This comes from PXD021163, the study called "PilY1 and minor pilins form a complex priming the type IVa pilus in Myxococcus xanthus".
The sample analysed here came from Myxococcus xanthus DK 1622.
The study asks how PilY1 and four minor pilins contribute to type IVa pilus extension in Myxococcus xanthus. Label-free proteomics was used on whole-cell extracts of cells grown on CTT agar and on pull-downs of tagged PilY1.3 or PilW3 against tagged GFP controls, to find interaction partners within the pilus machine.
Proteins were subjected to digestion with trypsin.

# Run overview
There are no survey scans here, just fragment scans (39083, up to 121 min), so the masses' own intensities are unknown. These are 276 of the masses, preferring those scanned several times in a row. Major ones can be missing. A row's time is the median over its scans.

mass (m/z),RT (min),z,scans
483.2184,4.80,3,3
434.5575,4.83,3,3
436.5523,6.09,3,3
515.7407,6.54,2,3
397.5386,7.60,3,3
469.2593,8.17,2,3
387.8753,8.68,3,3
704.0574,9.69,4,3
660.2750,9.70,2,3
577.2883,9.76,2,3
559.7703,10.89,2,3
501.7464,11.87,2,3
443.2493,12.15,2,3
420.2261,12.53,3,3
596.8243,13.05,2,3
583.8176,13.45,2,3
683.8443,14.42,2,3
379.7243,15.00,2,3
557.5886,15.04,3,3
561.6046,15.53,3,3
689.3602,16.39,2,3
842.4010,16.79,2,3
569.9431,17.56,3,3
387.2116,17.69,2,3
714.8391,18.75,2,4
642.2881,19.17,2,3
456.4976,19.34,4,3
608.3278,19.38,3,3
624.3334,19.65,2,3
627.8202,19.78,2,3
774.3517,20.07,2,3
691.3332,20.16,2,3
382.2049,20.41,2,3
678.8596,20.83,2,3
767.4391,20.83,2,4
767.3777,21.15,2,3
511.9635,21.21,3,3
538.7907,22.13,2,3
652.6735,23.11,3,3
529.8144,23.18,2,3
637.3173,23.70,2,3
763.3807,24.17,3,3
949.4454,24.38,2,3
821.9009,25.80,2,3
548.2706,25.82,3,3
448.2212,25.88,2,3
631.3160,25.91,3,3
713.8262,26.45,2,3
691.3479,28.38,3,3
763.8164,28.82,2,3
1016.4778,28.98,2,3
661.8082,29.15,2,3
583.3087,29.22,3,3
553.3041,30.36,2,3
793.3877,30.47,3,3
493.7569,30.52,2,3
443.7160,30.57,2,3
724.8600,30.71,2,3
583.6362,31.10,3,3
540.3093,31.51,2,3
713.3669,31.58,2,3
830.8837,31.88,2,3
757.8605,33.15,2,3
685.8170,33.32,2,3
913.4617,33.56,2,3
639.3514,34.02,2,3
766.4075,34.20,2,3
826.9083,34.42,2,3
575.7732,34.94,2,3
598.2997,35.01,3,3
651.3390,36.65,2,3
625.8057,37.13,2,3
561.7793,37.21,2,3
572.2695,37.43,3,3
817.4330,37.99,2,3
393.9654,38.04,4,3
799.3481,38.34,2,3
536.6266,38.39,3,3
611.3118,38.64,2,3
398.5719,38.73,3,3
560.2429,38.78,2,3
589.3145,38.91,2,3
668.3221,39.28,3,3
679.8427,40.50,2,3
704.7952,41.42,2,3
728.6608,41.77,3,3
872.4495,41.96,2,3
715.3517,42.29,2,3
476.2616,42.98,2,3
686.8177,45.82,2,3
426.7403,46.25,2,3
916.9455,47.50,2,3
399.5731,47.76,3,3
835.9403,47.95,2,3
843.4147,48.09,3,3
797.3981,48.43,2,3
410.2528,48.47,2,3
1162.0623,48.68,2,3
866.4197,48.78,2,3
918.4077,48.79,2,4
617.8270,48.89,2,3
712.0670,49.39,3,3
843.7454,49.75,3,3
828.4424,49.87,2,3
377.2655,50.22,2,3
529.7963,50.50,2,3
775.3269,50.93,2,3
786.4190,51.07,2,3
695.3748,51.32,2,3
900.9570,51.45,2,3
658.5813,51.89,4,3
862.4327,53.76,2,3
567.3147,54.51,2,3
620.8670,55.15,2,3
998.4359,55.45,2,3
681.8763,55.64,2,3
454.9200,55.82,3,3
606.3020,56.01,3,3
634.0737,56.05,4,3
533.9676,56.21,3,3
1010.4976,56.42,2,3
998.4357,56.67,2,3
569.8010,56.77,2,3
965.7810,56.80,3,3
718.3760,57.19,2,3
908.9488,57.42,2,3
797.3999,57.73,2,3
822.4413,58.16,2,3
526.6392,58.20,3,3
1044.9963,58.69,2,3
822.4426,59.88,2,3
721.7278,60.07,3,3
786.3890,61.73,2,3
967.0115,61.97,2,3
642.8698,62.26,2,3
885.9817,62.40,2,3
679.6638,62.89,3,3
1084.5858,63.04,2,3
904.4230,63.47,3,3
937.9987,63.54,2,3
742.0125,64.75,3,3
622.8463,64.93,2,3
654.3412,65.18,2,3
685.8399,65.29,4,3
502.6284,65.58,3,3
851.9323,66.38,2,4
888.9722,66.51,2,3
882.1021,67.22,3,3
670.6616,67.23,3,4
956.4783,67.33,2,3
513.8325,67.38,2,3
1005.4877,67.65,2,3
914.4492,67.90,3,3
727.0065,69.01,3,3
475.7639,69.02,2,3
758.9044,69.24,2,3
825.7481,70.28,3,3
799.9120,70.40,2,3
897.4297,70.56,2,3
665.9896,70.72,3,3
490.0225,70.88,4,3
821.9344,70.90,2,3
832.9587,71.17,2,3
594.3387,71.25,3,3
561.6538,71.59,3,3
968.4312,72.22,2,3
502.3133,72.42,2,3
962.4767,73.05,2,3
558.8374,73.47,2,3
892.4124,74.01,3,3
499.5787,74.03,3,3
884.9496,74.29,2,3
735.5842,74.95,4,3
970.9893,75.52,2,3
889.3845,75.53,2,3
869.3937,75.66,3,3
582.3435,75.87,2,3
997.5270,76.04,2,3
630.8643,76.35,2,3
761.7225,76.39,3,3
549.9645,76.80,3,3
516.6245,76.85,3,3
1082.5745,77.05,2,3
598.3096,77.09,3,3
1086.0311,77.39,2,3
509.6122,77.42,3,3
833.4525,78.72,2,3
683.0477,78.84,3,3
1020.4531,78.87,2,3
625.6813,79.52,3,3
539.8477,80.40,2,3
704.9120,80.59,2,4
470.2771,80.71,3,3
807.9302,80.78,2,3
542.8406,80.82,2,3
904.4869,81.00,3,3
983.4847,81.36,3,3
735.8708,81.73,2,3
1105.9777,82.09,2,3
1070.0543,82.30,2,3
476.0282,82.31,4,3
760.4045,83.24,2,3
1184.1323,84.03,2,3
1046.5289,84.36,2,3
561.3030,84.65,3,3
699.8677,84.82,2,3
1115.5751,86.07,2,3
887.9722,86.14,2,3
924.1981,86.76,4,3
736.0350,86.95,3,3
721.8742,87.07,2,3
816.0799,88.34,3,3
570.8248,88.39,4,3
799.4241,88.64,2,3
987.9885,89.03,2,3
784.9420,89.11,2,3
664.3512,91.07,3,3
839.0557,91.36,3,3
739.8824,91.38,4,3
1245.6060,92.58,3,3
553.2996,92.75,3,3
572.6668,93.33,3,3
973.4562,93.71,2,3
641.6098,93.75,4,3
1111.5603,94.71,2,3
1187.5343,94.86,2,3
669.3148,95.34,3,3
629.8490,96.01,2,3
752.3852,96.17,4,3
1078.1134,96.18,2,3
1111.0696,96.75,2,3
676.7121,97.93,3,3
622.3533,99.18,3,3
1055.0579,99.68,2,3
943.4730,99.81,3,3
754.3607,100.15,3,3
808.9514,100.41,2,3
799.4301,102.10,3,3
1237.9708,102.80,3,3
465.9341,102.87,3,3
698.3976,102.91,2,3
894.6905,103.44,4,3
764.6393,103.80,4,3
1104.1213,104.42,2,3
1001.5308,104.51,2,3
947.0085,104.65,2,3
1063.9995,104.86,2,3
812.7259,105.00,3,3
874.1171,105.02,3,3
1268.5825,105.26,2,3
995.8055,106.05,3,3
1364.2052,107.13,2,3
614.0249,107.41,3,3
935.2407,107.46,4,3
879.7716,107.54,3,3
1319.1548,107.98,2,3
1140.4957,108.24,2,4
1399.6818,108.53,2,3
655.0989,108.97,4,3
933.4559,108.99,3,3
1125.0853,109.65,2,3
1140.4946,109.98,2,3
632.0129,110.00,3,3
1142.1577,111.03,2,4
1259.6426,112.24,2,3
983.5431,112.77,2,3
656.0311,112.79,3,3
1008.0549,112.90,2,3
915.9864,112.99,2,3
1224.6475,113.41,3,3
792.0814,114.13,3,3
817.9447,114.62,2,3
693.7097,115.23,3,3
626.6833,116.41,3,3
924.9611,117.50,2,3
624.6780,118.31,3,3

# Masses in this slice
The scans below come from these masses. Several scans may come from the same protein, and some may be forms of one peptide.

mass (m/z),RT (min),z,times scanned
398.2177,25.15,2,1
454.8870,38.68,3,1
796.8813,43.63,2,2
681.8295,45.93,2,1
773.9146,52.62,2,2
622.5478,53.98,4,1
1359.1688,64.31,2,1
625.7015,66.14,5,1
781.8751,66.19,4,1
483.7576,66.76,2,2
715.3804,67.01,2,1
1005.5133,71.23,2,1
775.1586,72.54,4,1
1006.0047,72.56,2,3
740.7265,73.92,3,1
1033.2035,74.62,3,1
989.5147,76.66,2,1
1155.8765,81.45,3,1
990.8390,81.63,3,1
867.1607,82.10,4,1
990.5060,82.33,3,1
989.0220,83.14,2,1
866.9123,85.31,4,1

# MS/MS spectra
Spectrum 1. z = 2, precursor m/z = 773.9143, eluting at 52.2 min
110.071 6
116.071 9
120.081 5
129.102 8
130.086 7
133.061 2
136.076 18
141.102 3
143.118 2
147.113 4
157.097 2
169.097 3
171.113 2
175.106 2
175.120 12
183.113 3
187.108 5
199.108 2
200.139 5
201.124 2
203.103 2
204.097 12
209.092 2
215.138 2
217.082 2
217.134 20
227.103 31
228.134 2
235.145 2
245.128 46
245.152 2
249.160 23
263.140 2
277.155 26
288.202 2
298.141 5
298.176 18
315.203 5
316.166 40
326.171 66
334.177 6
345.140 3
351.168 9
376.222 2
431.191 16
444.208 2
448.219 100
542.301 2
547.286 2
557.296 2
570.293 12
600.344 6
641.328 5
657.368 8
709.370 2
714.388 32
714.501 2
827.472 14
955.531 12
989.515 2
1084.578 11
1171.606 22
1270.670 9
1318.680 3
Suggested sequence: LYVSEQLGGPSQLR
Match probability: 0.99
Also possible: nothing close
Labelled peaks:
immonium Y 136.076
y1 175.120
int LGG 228.134
a2 249.160
b2 277.155
y2 288.202
int SEQ 345.140
b3 376.222
int VSEQ 444.208
y5 600.344
y6 657.368
y7 714.388
y8 827.472
y9 955.531
y10 1084.578
y11 1171.606
y12 1270.670

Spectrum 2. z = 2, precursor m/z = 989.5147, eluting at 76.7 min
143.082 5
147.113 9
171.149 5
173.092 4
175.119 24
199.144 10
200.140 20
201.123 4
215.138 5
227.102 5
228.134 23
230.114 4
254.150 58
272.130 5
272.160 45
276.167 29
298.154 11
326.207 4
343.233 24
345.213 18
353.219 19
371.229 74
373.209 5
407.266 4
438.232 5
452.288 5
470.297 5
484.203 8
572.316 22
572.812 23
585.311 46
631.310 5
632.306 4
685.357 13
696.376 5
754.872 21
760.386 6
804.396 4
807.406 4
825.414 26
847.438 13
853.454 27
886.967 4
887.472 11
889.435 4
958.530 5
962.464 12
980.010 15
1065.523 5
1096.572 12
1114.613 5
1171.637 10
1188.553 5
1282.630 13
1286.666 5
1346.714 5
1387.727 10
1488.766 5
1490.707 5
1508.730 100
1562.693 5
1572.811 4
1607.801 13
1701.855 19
Suggested sequence: ATVVVPEGEASIQ[+0.9840]GFFPTK
Match probability: 0.99
Also possible: nothing close
Labelled peaks:
y1 147.113
int VV-CO 171.149
b2 173.092
int VV 199.144
int TV 201.123
int PE 227.102
b3-H2O 254.150
b3 272.160
a4 343.233
y3 345.213
b4-H2O 353.219
b4 371.229
b5-H2O 452.288
b5 470.297
int PEGEA 484.203
y6 696.376
y14^2 754.872
y15^2 804.396
y7-H2O 807.406
y7 825.414
y10 1096.572
y14-H2O 1490.707
y14 1508.730
y15 1607.801

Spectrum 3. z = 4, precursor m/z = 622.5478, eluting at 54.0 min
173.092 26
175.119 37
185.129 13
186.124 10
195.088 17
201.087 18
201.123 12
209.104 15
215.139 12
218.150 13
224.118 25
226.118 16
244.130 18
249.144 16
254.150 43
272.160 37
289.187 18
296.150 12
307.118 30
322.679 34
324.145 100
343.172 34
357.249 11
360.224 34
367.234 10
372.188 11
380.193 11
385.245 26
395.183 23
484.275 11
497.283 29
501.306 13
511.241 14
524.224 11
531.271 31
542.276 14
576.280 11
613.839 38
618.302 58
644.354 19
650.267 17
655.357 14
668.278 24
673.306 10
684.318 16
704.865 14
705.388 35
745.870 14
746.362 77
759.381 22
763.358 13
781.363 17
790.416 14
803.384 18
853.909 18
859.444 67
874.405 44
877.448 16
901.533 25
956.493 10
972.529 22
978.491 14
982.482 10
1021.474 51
Suggested sequence: WHAEGSLTN[+0.9840]KQNVFDDFHAAAK
Match probability: 0.65
Also possible: WHAEGSLTNKQN[+0.9840]VFDDFHAAAK - 0.30
Same sequence; the site is what is uncertain.
Labelled peaks, assuming the first:
int AE-CO 173.092
int AE 201.087
y2-NH3 201.123
int HA 209.104
int LT 215.139
y2 218.150
int N[+0.9840]K 244.130
y5^2 249.144
y3-NH3 272.160
y3 289.187
a2 296.150
y6^2 322.679
b2 324.145
y4 360.224
int N[+0.9840]KQ 372.188
y7^2 380.193
b3 395.183
y5 497.283
y9^2 511.241
b4 524.224
y6 644.354
b6-H2O 650.267
b6 668.278
y12-NH3^2 673.306
b12^2 684.318
y13^2 745.870
y7 759.381
b7-H2O 763.358
b7 781.363
y14^2 803.384
y15^2 853.909
y8 874.405
y18^2 982.482
y9 1021.474

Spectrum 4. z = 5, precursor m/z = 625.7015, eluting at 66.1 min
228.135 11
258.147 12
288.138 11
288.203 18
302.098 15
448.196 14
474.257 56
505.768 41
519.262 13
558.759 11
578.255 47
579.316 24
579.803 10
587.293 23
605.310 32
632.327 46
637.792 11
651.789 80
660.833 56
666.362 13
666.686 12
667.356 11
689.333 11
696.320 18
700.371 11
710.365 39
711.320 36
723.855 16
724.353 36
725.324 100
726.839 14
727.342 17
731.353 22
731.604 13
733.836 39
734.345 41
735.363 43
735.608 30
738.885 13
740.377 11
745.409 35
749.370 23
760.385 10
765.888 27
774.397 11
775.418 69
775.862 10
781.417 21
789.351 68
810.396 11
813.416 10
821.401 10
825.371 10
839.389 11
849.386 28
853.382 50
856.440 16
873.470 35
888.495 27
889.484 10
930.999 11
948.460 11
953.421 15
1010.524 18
Suggested sequence: GEERPEADRDFFQQVYFHQLGTPTEK
Match probability: 0.90
Also possible: nothing close
Labelled peaks:
int QV 228.135
y2-H2O 258.147
int YFH 448.196
y4 474.257
y9^2 505.768
b10^2 578.255
y6 632.327
b11^2 651.789
y11^2 660.833
y12^2 710.365
b12^2 725.324
y7 745.409
y13-NH3^2 765.888
y13^2 774.397
b13^2 789.351
b14^2 853.382
y8-NH3 856.440
y8 873.470
y9 1010.524

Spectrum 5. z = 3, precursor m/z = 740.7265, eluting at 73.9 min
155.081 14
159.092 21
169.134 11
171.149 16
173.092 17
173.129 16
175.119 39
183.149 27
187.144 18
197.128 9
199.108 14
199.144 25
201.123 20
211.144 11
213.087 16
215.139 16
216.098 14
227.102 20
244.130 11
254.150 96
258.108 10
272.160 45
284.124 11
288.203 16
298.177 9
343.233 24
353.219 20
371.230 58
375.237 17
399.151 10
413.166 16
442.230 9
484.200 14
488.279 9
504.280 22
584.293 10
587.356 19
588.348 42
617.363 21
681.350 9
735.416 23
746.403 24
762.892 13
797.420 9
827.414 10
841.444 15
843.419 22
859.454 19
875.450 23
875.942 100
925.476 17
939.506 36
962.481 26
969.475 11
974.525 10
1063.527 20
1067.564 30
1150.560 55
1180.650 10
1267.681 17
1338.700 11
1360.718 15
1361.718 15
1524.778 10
Compared with scan 2, the neutral mass is about 242.14 Da heavier. Shared peaks include scan 2's b2, b3 and b4. Moved by the same mass, divided by the ion's charge: scan 2's y7 to 1067.564 (y9 here), y14^2 to 875.942 (y16^2 here), y15^2 to 925.476 (y17^2 here).
Suggested sequence: ATVVVPEGEASIQGFFPTKSR
Match probability: 0.99
Also possible: nothing close
Labelled peaks:
b2-H2O 155.081
int VP-CO 169.134
int VV-CO 171.149
b2 173.092
int TV-CO 173.129
y1 175.119
int VP 197.128
int PT 199.108
int VV 199.144
int TV 201.123
int PE 227.102
b3-H2O 254.150
int GEA 258.108
b3 272.160
int PEG 284.124
a4 343.233
b4-H2O 353.219
b4 371.230
int PEGE 413.166
y5 588.348
y6 735.416
y14^2 762.892
y15^2 827.414
y16^2 875.942
y17^2 925.476
y8 939.506
y9 1067.564
y10 1180.650
y11 1267.681
b14 1338.700
y14 1524.778

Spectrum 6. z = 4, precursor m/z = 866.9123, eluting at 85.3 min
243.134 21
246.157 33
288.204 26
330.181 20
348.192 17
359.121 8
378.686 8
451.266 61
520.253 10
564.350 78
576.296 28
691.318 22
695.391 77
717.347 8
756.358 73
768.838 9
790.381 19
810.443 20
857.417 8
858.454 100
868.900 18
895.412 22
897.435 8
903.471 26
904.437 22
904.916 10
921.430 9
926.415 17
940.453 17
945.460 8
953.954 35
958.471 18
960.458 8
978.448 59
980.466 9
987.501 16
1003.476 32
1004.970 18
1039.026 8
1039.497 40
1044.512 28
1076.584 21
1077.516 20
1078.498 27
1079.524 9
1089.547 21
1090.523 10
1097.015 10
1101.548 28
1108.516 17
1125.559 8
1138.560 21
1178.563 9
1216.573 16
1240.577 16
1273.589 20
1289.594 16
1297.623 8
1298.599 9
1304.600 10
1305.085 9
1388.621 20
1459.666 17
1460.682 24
Suggested sequence: IAMTELDTSHDGQHISAVVAN[+0.9840]GDGGEYMLYLR
Match probability: 0.65
Also possible: IAMTELDTSHDGQHISAVVANGDGGEYMLYLR selected as M+1 - 0.20
The 1 Da shift has two readings: isotope or deamidation.
Labelled peaks, assuming the first:
int EL 243.134
y2 288.204
int AN[+0.9840]GD 359.121
y3 451.266
y4 564.350
b13-H2O^2 691.318
y5 695.391
b7-H2O 756.358
b14^2 768.838
b8-H2O 857.417
y6 858.454
b16^2 868.900
b17-H2O^2 895.412
b18^2 953.954
y7 987.501
b19^2 1003.476
y8 1044.512
y9 1101.548
y10 1216.573
y11 1273.589
y12 1388.621
y13 1459.666

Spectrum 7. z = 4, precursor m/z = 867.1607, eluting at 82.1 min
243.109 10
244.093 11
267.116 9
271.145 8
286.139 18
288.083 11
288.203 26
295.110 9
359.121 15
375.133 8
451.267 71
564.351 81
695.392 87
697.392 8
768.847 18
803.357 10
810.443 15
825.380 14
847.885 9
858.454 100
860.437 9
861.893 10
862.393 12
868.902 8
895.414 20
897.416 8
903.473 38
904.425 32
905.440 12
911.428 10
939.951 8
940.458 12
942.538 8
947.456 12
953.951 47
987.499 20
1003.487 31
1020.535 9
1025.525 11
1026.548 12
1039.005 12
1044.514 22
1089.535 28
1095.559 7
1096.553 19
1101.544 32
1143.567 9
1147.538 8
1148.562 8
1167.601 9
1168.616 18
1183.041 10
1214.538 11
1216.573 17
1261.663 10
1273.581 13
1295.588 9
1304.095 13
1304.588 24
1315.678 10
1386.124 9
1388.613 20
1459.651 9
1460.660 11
Suggested sequence: IAMTELDTSHDGQHISAVVAN[+0.9840]GDGGEYMLYLR selected as M+1
Match probability: 0.90
Also possible: nothing close
Labelled peaks:
int AN[+0.9840]G 244.093
int YM-CO 267.116
int VAN[+0.9840] 286.139
int N[+0.9840]GD 288.083
y2 288.203
int YM 295.110
int AN[+0.9840]GD 359.121
y3 451.267
y4 564.351
y5 695.392
b14^2 768.847
b15^2 825.380
y6 858.454
b16^2 868.902
b17-H2O^2 895.414
b17^2 904.425
b18^2 953.951
y7 987.499
b19^2 1003.487
b20^2 1039.005
y8 1044.514
y9 1101.544
b11 1214.538
y10 1216.573
y11 1273.581
y24^2 1295.588
b26^2 1304.095
b26^2 iso1 1304.588
y12 1388.613
y13 1459.651
y13 iso1 1460.660

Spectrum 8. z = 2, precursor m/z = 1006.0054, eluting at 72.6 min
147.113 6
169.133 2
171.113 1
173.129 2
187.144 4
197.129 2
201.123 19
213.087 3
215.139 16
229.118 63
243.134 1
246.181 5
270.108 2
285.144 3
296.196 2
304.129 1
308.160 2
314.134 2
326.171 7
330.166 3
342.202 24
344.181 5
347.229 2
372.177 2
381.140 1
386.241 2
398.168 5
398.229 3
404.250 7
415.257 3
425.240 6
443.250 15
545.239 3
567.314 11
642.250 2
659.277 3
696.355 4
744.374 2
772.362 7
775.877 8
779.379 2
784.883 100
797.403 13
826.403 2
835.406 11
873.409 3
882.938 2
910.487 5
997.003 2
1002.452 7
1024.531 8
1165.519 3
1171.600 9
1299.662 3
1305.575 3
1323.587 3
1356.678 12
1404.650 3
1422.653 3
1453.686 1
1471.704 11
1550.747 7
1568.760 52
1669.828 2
Suggested sequence: VELTPN[+0.9840]GQFNITEYGTVK
Match probability: 0.99
Also possible: nothing close
Labelled peaks:
y1 147.113
int LT-CO 187.144
int LT-H2O 197.129
a2 201.123
int PN[+0.9840] 213.087
int LT 215.139
b2 229.118
int EL 243.134
y2 246.181
int PN[+0.9840]G 270.108
int TPN[+0.9840] 314.134
int ELT-H2O 326.171
b3 342.202
int ELT 344.181
y3 347.229
y4-H2O 386.241
int PN[+0.9840]GQ 398.168
y4 404.250
a4 415.257
b4-H2O 425.240
b4 443.250
int PN[+0.9840]GQF 545.239
y5 567.314
int PN[+0.9840]GQFN 659.277
y6 696.355
y14-H2O^2 775.877
y14^2 784.883
y7 797.403
y15-H2O^2 826.403
y15^2 835.406
y16-H2O^2 882.938
y8 910.487
parent-H2O^2 997.003
y9 1024.531
y10 1171.600
y11 1299.662
y12 1356.678
y13-H2O 1453.686
y13 1471.704
y14-H2O 1550.747
y14 1568.760

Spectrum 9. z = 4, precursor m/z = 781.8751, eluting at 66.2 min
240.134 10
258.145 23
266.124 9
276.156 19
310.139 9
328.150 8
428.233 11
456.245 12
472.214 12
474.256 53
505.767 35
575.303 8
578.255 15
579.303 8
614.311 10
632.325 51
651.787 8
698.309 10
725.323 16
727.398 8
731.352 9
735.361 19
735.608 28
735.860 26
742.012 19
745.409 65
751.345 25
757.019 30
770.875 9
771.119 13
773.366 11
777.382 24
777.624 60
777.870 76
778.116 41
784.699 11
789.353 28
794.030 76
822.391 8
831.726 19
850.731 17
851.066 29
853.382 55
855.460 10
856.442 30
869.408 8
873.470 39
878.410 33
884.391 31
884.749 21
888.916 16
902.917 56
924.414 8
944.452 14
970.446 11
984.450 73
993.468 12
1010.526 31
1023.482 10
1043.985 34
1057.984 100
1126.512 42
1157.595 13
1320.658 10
The same neutral mass as scan 4, at another charge and at about the same time. The peaks in common include scan 4's b13^2, b14^2, y4, y6, y7, y8, y9 and y9^2.
Suggested sequence: GEERPEADRDFFQQVYFHQLGTPTEK
Match probability: 0.99
Also possible: nothing close
Labelled peaks:
y2-H2O 258.145
int HQ 266.124
y2 276.156
int PTE-H2O 310.139
int PTE 328.150
y8-H2O^2 428.233
y4-H2O 456.245
b4 472.214
y4 474.256
y9^2 505.767
y5 575.303
b10^2 578.255
y10^2 579.303
y6-H2O 614.311
y6 632.325
b11^2 651.787
b6 698.309
b12^2 725.323
y7-H2O 727.398
y24^4 735.361
y24^4 iso1 735.608
y24^4 iso2 735.860
y7 745.409
b18^3 751.345
parent-NH3^4 777.624
parent-NH3^4 iso1 777.870
parent-NH3^4 iso2 778.116
b13^2 789.353
b19^3 794.030
b20^3 831.726
b21^3 850.731
b21^3 iso1 851.066
b14^2 853.382
y8-H2O 855.460
y8-NH3 856.442
y8 873.470
b15^2 902.917
b16^2 984.450
b25^3 993.468
y9 1010.526
b17^2 1057.984
b18^2 1126.512
y10 1157.595
y11 1320.658

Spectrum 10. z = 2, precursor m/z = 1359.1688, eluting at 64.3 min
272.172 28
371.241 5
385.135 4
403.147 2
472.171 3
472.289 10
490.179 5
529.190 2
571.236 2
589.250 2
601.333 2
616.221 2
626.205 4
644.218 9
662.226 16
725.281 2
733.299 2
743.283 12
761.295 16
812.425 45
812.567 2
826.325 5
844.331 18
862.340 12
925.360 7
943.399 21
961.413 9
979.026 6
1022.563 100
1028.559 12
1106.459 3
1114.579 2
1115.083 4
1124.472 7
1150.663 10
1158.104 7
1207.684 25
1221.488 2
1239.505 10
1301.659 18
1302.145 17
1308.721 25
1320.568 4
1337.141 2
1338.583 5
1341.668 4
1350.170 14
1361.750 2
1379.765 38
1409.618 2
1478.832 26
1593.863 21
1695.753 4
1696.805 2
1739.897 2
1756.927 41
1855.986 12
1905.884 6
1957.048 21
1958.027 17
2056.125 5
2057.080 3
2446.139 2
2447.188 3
Suggested sequence: N[+0.9840]GTESGDVTVYDVATGKPLPNETVPR
Match probability: 0.99
Also possible: nothing close
Labelled peaks:
y2 272.172
y3 371.241
b4-H2O 385.135
b4 403.147
b5-H2O 472.171
y4 472.289
b5 490.179
b6-H2O 529.190
y5 601.333
b7-H2O 644.218
b7 662.226
a8 733.299
b8-H2O 743.283
b8 761.295
y7 812.425
b9-H2O 844.331
b9 862.340
b10-H2O 943.399
b10 961.413
y18^2 979.026
y9 1022.563
y19^2 1028.559
b11-H2O 1106.459
y21^2 1114.579
y21^2 iso1 1115.083
b11 1124.472
y10 1150.663
y22^2 1158.104
y11 1207.684
b12-H2O 1221.488
b12 1239.505
y25^2 1301.659
y12 1308.721
b13-H2O 1320.568
b13 1338.583
parent-H2O^2 1350.170
y13-H2O 1361.750
y13 1379.765
b14 1409.618
y14 1478.832
y15 1593.863
b17 1695.753
y16-NH3 1739.897
y16 1756.927
y17 1855.986
b19 1905.884
y18 1957.048
y19 2056.125
b24 2446.139

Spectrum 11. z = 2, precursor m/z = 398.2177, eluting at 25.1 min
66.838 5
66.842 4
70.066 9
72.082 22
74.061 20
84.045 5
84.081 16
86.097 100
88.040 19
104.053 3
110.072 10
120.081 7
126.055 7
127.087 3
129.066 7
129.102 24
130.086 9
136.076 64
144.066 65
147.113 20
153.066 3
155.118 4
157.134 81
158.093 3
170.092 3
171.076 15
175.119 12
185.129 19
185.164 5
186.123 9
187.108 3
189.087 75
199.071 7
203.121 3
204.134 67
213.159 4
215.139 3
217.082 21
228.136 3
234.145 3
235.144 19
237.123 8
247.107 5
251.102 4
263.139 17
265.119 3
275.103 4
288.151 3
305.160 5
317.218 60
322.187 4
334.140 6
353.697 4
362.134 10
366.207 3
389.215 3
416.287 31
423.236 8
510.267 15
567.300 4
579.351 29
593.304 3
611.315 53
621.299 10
Suggested sequence: DTYVLGK
Match probability: 0.99
Also possible: nothing close
Labelled peaks:
immonium V 72.082
immonium T 74.061
immonium K-NH3 84.081
immonium L/I 86.097
a1 88.040
y1-H2O 129.102
y1-NH3 130.086
immonium Y 136.076
y1 147.113
int VL-CO 185.164
y2-H2O 186.123
y2-NH3 187.108
a2 189.087
b2-H2O 199.071
y2 204.134
int VL 213.159
b2 217.082
int YV-CO 235.144
int TY-CO 237.123
int TY-H2O 247.107
int YV 263.139
int TY 265.119
y3 317.218
b3-H2O 362.134
parent-H2O^2 389.215
y4 416.287
y5 579.351

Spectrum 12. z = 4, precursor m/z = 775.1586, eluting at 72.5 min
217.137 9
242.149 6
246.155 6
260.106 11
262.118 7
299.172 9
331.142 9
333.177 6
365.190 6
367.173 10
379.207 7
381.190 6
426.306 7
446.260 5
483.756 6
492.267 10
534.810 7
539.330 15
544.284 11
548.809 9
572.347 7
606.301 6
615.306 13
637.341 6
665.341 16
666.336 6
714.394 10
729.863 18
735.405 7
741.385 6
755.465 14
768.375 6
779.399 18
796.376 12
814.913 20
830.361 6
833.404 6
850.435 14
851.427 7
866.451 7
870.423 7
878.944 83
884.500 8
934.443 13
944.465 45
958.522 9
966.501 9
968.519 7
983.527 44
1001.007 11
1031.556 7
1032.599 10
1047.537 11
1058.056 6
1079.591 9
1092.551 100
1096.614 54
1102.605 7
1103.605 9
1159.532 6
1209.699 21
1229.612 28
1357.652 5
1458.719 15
Suggested sequence: KLAIQGGSNGGLLMGAAVTQHPEMYGAVVAR selected as M+1
Match probability: 0.99
Also possible: nothing close
Labelled peaks:
int IQ 242.149
y2 246.155
int MGA 260.106
int IQG 299.172
int MGAA 331.142
int TQH 367.173
b4 426.306
b11-NH3^2 483.756
b11^2 492.267
b12^2 548.809
y6 572.347
y11-H2O^2 606.301
y11^2 615.306
y13^2 729.863
y14^2 779.399
y15^2 814.913
y16^2 850.435
y8 866.451
y17-NH3^2 870.423
y17^2 878.944
y18^2 944.465
b11-NH3 966.501
b11 983.527
y19^2 1001.007
b12-NH3 1079.591
y10 1092.551
b12 1096.614
b13 1209.699
y11 1229.612
y12 1357.652
y13 1458.719

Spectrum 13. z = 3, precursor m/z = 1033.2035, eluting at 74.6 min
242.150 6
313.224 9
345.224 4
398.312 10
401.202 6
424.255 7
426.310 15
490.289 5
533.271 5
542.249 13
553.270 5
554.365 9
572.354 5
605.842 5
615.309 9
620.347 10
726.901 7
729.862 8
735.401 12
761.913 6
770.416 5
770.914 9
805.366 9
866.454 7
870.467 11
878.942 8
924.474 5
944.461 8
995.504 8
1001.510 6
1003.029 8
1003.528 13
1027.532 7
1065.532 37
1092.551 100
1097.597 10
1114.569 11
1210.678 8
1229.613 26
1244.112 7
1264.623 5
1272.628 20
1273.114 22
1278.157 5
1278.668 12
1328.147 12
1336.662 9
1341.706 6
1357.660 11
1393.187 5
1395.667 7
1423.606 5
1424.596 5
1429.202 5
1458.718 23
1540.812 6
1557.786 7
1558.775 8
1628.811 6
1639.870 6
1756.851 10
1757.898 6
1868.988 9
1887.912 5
Suggested sequence: KLAIQGGSN[+0.9840]GGLLMGAAVTQHPEMYGAVVAR
Match probability: 0.95
Also possible: nothing close
Labelled peaks:
int IQ 242.150
b3 313.224
y3 345.224
a4 398.312
b4 426.310
b5 554.365
y6 572.354
b13^2 605.842
y11^2 615.309
y13^2 729.862
b17-H2O^2 761.913
b17^2 770.914
y8 866.454
b9 870.467
y17^2 878.942
y18^2 944.461
y9 995.504
b21^2 1003.528
parent-NH3^3 1027.532
y10 1092.551
b12 1097.597
y22^2 1114.569
b13 1210.678
y11 1229.613
y25^2 1244.112
y26^2 1272.628
y27-NH3^2 1328.147
y27^2 1336.662
b14 1341.706
y12 1357.660
y28^2 1393.187
y13 1458.718
b17 1540.812
y14 1557.786
y15 1628.811
b18 1639.870
b20 1868.988
y18 1887.912

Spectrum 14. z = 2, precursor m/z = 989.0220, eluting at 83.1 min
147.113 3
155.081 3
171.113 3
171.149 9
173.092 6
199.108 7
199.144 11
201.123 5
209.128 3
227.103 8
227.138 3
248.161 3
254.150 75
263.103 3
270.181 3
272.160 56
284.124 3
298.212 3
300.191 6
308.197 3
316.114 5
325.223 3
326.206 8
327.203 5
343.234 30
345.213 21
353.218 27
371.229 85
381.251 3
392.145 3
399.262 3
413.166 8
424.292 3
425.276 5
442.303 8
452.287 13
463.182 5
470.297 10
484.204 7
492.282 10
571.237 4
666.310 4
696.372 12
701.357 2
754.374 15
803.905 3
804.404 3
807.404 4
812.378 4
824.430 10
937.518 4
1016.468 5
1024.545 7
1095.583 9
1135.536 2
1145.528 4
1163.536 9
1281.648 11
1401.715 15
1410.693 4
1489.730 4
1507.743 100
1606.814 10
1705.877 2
Relative to scan 2, the neutral mass is about 0.99 Da lighter. The peaks in common include scan 2's b2, b3, b4, b5, y1, y3 and y6. Shifted by that mass, divided by the ion's charge: scan 2's y7 to 824.430, y10 to 1095.583, y14 to 1507.743, y14^2 to 754.374, y15 to 1606.814.
Suggested sequence: ATVVVPEGEASIQGFFPTK
Match probability: 0.99
Also possible: nothing close
Labelled peaks:
y1 147.113
b2-H2O 155.081
int PT-CO 171.113
int VV-CO 171.149
b2 173.092
int PT 199.108
int VV 199.144
int TV 201.123
int PE 227.103
y2 248.161
b3-H2O 254.150
b3 272.160
int PEG 284.124
int VVV 298.212
int TVV 300.191
int EGE 316.114
y3-H2O 327.203
a4 343.234
y3 345.213
b4-H2O 353.218
b4 371.229
int TVVV 399.262
int PEGE 413.166
a5 442.303
b5-H2O 452.287
b5 470.297
int PEGEA 484.204
y4 492.282
int PEGEAS 571.237
y6 696.372
y14^2 754.374
y15^2 803.905
y7-NH3 807.404
y7 824.430
y8 937.518
y9 1024.545
y10 1095.583
y13 1410.693
y14-H2O 1489.730
y14 1507.743
y15 1606.814
y16 1705.877
Probably co-isolated: FDEALPTGAASLDVAWTGR, 2+, precursor 988.99. Ions: b2 263.103, b3 392.145, b4 463.182, y7 804.404, y14 1401.715

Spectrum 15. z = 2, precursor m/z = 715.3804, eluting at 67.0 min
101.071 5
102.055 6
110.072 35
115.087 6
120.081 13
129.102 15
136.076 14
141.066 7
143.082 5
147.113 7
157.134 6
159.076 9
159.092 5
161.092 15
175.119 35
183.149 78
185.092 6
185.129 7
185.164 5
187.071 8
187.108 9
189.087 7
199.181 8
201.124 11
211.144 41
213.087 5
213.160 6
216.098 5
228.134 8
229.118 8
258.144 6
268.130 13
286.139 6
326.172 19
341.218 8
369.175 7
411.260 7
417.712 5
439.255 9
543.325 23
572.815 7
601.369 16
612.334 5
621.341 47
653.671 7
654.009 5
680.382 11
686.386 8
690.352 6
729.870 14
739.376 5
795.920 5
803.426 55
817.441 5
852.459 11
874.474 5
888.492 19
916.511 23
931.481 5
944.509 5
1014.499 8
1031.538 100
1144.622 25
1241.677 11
Suggested sequence: TSPLDLSDVEVVR
Match probability: 0.99
Also possible: nothing close
Labelled peaks:
immonium E 102.055
a2 161.092
y1 175.119
int PL-CO 183.149
int SP 185.092
b2 189.087
int LS 201.124
int PL 211.144
int LD 229.118
a3 258.144
b3-H2O 268.130
b3 286.139
int PLD 326.172
int PLDL 439.255
y10^2 572.815
y5 601.369
y11-H2O^2 612.334
y11^2 621.341
y7 803.426
y8 916.511
y9 1031.538
y10 1144.622
y11 1241.677

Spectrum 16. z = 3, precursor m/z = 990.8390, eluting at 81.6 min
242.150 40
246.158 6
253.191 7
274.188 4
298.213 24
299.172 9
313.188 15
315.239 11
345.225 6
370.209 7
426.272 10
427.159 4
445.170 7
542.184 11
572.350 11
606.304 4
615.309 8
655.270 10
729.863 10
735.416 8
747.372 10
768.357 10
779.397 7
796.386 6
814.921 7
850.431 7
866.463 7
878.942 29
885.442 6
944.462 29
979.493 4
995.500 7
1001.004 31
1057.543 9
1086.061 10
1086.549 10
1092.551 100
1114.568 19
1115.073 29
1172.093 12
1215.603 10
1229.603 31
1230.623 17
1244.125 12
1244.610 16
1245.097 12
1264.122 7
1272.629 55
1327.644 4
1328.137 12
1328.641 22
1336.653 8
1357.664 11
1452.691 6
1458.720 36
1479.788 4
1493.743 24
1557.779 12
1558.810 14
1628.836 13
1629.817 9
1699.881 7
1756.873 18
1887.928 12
Suggested sequence: LAIQGGSN[+0.9840]GGLLMGAAVTQHPEMYGAVVAR selected as M+1
Match probability: 0.90
Also possible: nothing close
Labelled peaks:
int IQ 242.150
y2 246.158
b3 298.213
int IQG 299.172
int AIQ 313.188
y3 345.225
int AIQG 370.209
b4 426.272
y6 572.350
y11-H2O^2 606.304
y11^2 615.309
y13^2 729.863
y7 735.416
y14^2 779.397
y15^2 814.921
y16^2 850.431
y8 866.463
y17^2 878.942
y18^2 944.462
b21-NH3^2 979.493
y9 995.500
y19^2 1001.004
y20^2 1057.543
y21^2 1086.061
y10 1092.551
y22^2 1114.568
y22^2 iso1 1115.073
y23^2 1172.093
y24^2 1215.603
y11 1229.603
y25^2 1244.125
y26-NH3^2 1264.122
y26^2 1272.629
y27-H2O^2 1327.644
y27-NH3^2 1328.137
y27-NH3^2 iso1 1328.641
y27^2 1336.653
y12 1357.664
y13 1458.720
y14 1557.779
y15 1628.836
y16 1699.881
y17 1756.873
y18 1887.928

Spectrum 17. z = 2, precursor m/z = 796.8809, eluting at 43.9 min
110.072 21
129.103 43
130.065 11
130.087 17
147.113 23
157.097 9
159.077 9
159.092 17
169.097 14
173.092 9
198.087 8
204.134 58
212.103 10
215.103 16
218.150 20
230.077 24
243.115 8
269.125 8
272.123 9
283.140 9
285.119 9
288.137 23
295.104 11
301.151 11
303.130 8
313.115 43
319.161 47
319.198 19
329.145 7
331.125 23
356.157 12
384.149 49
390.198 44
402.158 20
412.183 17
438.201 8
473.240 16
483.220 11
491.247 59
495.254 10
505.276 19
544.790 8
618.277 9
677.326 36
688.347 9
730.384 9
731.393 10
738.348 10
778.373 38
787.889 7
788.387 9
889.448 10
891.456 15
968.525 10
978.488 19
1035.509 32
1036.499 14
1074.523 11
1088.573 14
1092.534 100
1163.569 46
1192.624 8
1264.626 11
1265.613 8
Suggested sequence: VN[+0.9840]GGTAGGSLTWTADGK
Match probability: 0.98
Also possible: nothing close
Labelled peaks:
y1-H2O 129.103
y1-NH3 130.087
y1 147.113
int GT 159.077
immonium W 159.092
int TA 173.092
y2 204.134
b2 215.103
int N[+0.9840]GG 230.077
b3 272.123
y3-H2O 301.151
y3 319.161
b4 329.145
int N[+0.9840]GGT 331.125
y4 390.198
b5-H2O 412.183
y5-H2O 473.240
b6-H2O 483.220
y5 491.247
y6 677.326
y16-H2O^2 738.348
y7 778.373
y8 891.456
y9 978.488
y10 1035.509
y11-H2O 1074.523
y11 1092.534
y12 1163.569
y13 1264.626

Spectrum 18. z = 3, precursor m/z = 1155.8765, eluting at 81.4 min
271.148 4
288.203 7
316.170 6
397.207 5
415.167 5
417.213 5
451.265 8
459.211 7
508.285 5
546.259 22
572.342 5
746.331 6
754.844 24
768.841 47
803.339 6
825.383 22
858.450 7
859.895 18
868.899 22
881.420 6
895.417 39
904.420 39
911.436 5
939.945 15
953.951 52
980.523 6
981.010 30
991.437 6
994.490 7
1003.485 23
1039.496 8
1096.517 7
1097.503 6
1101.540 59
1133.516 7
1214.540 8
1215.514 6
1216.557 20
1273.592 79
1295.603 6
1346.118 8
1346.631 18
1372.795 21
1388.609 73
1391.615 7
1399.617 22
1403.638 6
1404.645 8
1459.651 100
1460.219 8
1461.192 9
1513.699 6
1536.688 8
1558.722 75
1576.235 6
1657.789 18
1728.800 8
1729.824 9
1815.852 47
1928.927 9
Suggested sequence: IAMTELDTSHDGQHISAVVAN[+0.9840]GDGGEYMLYLR selected as M+1
Match probability: 0.90
Also possible: nothing close
Labelled peaks:
y2 288.203
b3 316.170
b4 417.213
y3 451.265
int TELD 459.211
b5 546.259
b14^2 768.841
b15^2 825.383
y6 858.450
b16-H2O^2 859.895
b16^2 868.899
b17-H2O^2 895.417
b17^2 904.420
b18^2 953.951
b19^2 1003.485
b21^2 1096.517
y9 1101.540
b11 1214.540
y10 1216.557
y11 1273.592
y24^2 1295.603
y25^2 1346.118
y25^2 iso1 1346.631
y12 1388.609
b13 1399.617
y26^2 1403.638
y13 1459.651
y14 1558.722
y15 1657.789
y17 1815.852
y18 1928.927

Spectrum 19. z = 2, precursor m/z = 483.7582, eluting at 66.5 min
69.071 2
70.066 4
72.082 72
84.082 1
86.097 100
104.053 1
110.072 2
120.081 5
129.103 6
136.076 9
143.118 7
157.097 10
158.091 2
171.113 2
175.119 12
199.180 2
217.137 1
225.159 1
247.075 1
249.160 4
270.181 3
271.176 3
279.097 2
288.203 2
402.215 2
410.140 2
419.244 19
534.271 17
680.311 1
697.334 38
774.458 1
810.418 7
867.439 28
Suggested sequence: VGIYDMLR
Match probability: 0.99
Also possible: nothing close
Labelled peaks:
immonium V 72.082
immonium L/I 86.097
immonium M 104.053
a2 129.103
immonium Y 136.076
int GI-CO 143.118
b2 157.097
y1-NH3 158.091
int GI 171.113
y1 175.119
int DM 247.075
b3 270.181
y2-NH3 271.176
int YD 279.097
y2 288.203
y3-NH3 402.215
int YDM 410.140
y3 419.244
y4 534.271
y5-NH3 680.311
y5 697.334
y6 810.418
y7 867.439

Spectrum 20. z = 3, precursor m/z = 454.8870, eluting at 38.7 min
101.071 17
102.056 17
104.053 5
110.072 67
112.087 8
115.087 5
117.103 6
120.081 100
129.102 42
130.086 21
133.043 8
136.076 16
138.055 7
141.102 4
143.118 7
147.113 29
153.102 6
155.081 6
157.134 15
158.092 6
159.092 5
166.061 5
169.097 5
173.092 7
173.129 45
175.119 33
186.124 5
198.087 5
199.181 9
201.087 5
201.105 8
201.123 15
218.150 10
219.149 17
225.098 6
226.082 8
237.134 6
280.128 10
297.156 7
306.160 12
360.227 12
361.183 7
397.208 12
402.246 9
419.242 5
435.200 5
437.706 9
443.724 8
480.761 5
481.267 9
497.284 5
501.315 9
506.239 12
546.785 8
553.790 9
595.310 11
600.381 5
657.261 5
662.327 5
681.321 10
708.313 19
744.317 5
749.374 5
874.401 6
Suggested sequence: QNVFDDFHAAAK
Match probability: 0.90
Also possible: nothing close
Labelled peaks:
a1 101.071
immonium H 110.072
immonium F 120.081
y1-H2O 129.102
y1-NH3 130.086
y1 147.113
y2-NH3 201.123
y2 218.150
b2-H2O 225.098
b2-NH3 226.082
y4 360.227
y8^2 437.706
y5 497.284
y8 874.401

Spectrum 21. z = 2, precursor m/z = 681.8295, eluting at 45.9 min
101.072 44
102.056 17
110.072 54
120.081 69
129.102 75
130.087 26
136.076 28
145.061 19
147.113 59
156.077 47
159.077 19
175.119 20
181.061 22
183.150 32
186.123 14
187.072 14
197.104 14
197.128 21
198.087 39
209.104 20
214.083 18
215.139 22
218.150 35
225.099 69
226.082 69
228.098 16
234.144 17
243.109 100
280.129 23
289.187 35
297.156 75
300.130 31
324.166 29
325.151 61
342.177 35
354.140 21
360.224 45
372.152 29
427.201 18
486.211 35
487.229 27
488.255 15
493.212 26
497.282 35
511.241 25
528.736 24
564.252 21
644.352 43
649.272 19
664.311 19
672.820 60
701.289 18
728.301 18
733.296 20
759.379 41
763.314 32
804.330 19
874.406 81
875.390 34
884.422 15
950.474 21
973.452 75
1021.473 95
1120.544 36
Same neutral mass as scan 20, in a different charge state, but 7 min later. Shared peaks include that scan's y1, y2, y4, y5 and y8.
Suggested sequence: QNVFDDFHAAAK
Match probability: 0.99
Also possible: nothing close
Labelled peaks:
a1 101.072
immonium H 110.072
immonium F 120.081
y1-H2O 129.102
y1-NH3 130.087
y1 147.113
int HA 209.104
y2 218.150
b2-H2O 225.099
b2-NH3 226.082
b2 243.109
y3 289.187
b3-H2O 324.166
b3-NH3 325.151
b3 342.177
y4 360.224
b8-H2O^2 493.212
y5 497.282
y9^2 511.241
b9-H2O^2 528.736
b10-H2O^2 564.252
y6 644.352
parent-H2O^2 672.820
b6-H2O 701.289
y7 759.379
y8 874.406
y9 1021.473
y10 1120.544

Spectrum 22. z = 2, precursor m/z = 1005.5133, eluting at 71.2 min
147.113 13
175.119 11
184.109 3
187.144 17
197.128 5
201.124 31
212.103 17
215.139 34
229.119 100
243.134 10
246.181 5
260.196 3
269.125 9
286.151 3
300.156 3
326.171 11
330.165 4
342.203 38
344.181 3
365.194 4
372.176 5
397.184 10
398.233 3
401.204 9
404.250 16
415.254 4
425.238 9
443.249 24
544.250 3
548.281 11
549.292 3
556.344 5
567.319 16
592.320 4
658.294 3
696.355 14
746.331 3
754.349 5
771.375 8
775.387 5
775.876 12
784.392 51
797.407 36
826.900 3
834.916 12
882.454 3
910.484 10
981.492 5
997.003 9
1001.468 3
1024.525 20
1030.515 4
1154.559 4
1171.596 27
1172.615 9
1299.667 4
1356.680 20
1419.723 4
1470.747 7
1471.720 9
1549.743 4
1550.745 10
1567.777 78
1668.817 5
Against scan 8, this peptide measures about 0.98 Da lighter. Recurring here: scan 8's y5, y6, y7, y8, y9, y10, y11 and y12. Moved by the same mass, divided by the ion's charge: scan 8's y14 to 1567.777, y14^2 to 784.392, y15^2 to 834.916.
Suggested sequence: VELTPNGQFNITEYGTVK
Match probability: 0.99
Also possible: nothing close
Labelled peaks:
y1 147.113
int PN-CO 184.109
int LT-CO 187.144
int LT-H2O 197.128
a2 201.124
int PN 212.103
int LT 215.139
b2 229.119
int EL 243.134
y2 246.181
int PNG 269.125
int ELT-H2O 326.171
b3 342.203
int ELT 344.181
int PNGQ 397.184
y4 404.250
a4 415.254
b4-H2O 425.238
b4 443.249
int PNGQF 544.250
y5 567.319
int PNGQFN 658.294
y6 696.355
y14-H2O^2 775.387
y14-NH3^2 775.876
y14^2 784.392
y7 797.407
y15^2 834.916
y16-H2O^2 882.454
y8 910.484
parent-NH3^2 997.003
y9 1024.525
y10-NH3 1154.559
y10 1171.596
y11 1299.667
y12 1356.680
y14-H2O 1549.743
y14-NH3 1550.745
y14 1567.777
y15 1668.817

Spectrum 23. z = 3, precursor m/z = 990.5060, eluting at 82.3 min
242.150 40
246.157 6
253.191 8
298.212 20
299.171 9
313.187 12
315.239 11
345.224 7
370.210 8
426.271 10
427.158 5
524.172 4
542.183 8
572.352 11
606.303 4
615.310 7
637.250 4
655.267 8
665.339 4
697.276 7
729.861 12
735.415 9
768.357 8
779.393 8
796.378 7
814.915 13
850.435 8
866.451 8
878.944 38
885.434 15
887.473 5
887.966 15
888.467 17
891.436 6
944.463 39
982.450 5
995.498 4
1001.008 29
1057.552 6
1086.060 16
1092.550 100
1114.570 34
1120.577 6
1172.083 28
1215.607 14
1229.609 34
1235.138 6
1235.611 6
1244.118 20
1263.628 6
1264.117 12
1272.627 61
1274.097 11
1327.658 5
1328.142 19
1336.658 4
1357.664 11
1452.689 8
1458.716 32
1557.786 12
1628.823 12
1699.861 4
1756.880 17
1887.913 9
Relative to scan 13, this peptide measures about 128.09 Da lighter. The peaks in common include that scan's y15, y17^2, y18, y18^2, y22^2, y25^2, y26^2 and y27^2. Moved by the same mass: that scan's b4 to 298.212 (b3 here), b5 to 426.271 (b4 here).
Suggested sequence: LAIQGGSN[+0.9840]GGLLMGAAVTQHPEMYGAVVAR
Match probability: 0.99
Also possible: nothing close
Labelled peaks:
int IQ 242.150
y2 246.157
b3 298.212
int IQG 299.171
int AIQ 313.187
y3 345.224
int AIQG 370.210
b4 426.271
y6 572.352
y11-H2O^2 606.303
y11^2 615.310
y13^2 729.861
y7 735.415
y14^2 779.393
y15^2 814.915
y16^2 850.435
y8 866.451
y17^2 878.944
y27^3 891.436
y18^2 944.463
y9 995.498
y19^2 1001.008
y20^2 1057.552
y21^2 1086.060
y10 1092.550
y22^2 1114.570
y23^2 1172.083
y24^2 1215.607
y11 1229.609
y25^2 1244.118
y26-NH3^2 1264.117
y26^2 1272.627
y27-NH3^2 1328.142
y27^2 1336.658
y12 1357.664
y13 1458.716
y14 1557.786
y15 1628.823
y16 1699.861
y17 1756.880
y18 1887.913

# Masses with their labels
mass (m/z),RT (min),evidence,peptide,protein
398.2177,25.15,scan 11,DTYVLGK,prolyl oligopeptidase (Q1D7P1)
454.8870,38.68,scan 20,QNVFDDFHAAAK,prolyl oligopeptidase (Q1D7P1)
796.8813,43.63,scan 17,VN[+0.9840]GGTAGGSLTWTADGK,prolyl oligopeptidase (Q1D7P1)
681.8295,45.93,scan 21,QNVFDDFHAAAK,prolyl oligopeptidase (Q1D7P1)
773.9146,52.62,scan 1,LYVSEQLGGPSQLR,prolyl oligopeptidase (Q1D7P1)
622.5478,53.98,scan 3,WHAEGSLTN[+0.9840]KQNVFDDFHAAAK (site uncertain),prolyl oligopeptidase (Q1D7P1)
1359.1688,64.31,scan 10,N[+0.9840]GTESGDVTVYDVATGKPLPNETVPR,prolyl oligopeptidase (Q1D7P1)
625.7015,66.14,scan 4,GEERPEADRDFFQQVYFHQLGTPTEK,prolyl oligopeptidase (Q1D7P1)
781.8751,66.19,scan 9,GEERPEADRDFFQQVYFHQLGTPTEK,prolyl oligopeptidase (Q1D7P1)
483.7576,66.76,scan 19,VGIYDMLR,prolyl oligopeptidase (Q1D7P1)
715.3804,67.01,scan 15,TSPLDLSDVEVVR,prolyl oligopeptidase (Q1D7P1)
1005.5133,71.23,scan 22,VELTPNGQFNITEYGTVK,prolyl oligopeptidase (Q1D7P1)
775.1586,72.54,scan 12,KLAIQGGSNGGLLMGAAVTQHPEMYGAVVAR selected as M+1,prolyl oligopeptidase (Q1D7P1)
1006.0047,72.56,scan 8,VELTPN[+0.9840]GQFNITEYGTVK,prolyl oligopeptidase (Q1D7P1)
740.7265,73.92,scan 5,ATVVVPEGEASIQGFFPTKSR,prolyl oligopeptidase (Q1D7P1)
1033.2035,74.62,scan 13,KLAIQGGSN[+0.9840]GGLLMGAAVTQHPEMYGAVVAR,prolyl oligopeptidase (Q1D7P1)
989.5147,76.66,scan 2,ATVVVPEGEASIQ[+0.9840]GFFPTK,prolyl oligopeptidase (Q1D7P1)
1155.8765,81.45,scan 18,IAMTELDTSHDGQHISAVVAN[+0.9840]GDGGEYMLYLR selected as M+1,prolyl oligopeptidase (Q1D7P1)
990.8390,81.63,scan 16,LAIQGGSN[+0.9840]GGLLMGAAVTQHPEMYGAVVAR selected as M+1,prolyl oligopeptidase (Q1D7P1)
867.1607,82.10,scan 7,IAMTELDTSHDGQHISAVVAN[+0.9840]GDGGEYMLYLR selected as M+1,prolyl oligopeptidase (Q1D7P1)
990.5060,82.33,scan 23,LAIQGGSN[+0.9840]GGLLMGAAVTQHPEMYGAVVAR,prolyl oligopeptidase (Q1D7P1)
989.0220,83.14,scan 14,ATVVVPEGEASIQGFFPTK,prolyl oligopeptidase (Q1D7P1)
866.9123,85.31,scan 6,IAMTELDTSHDGQHISAVVAN[+0.9840]GDGGEYMLYLR (uncertain),prolyl oligopeptidase (Q1D7P1)

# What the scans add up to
- Scans 1, 2, 3, 4, 5, 6, 7, 8, 9, 10, 11, 12, 13, 14, 15, 16, 17, 18, 19, 20, 21, 22 and 23: 15 peptides of prolyl oligopeptidase (MXAN_3129, Q1D7P1). These scans cover residues 181-223, 233-265, 270-301, 354-388, 450-462, 536-557 and 569-625 of its 735 residues.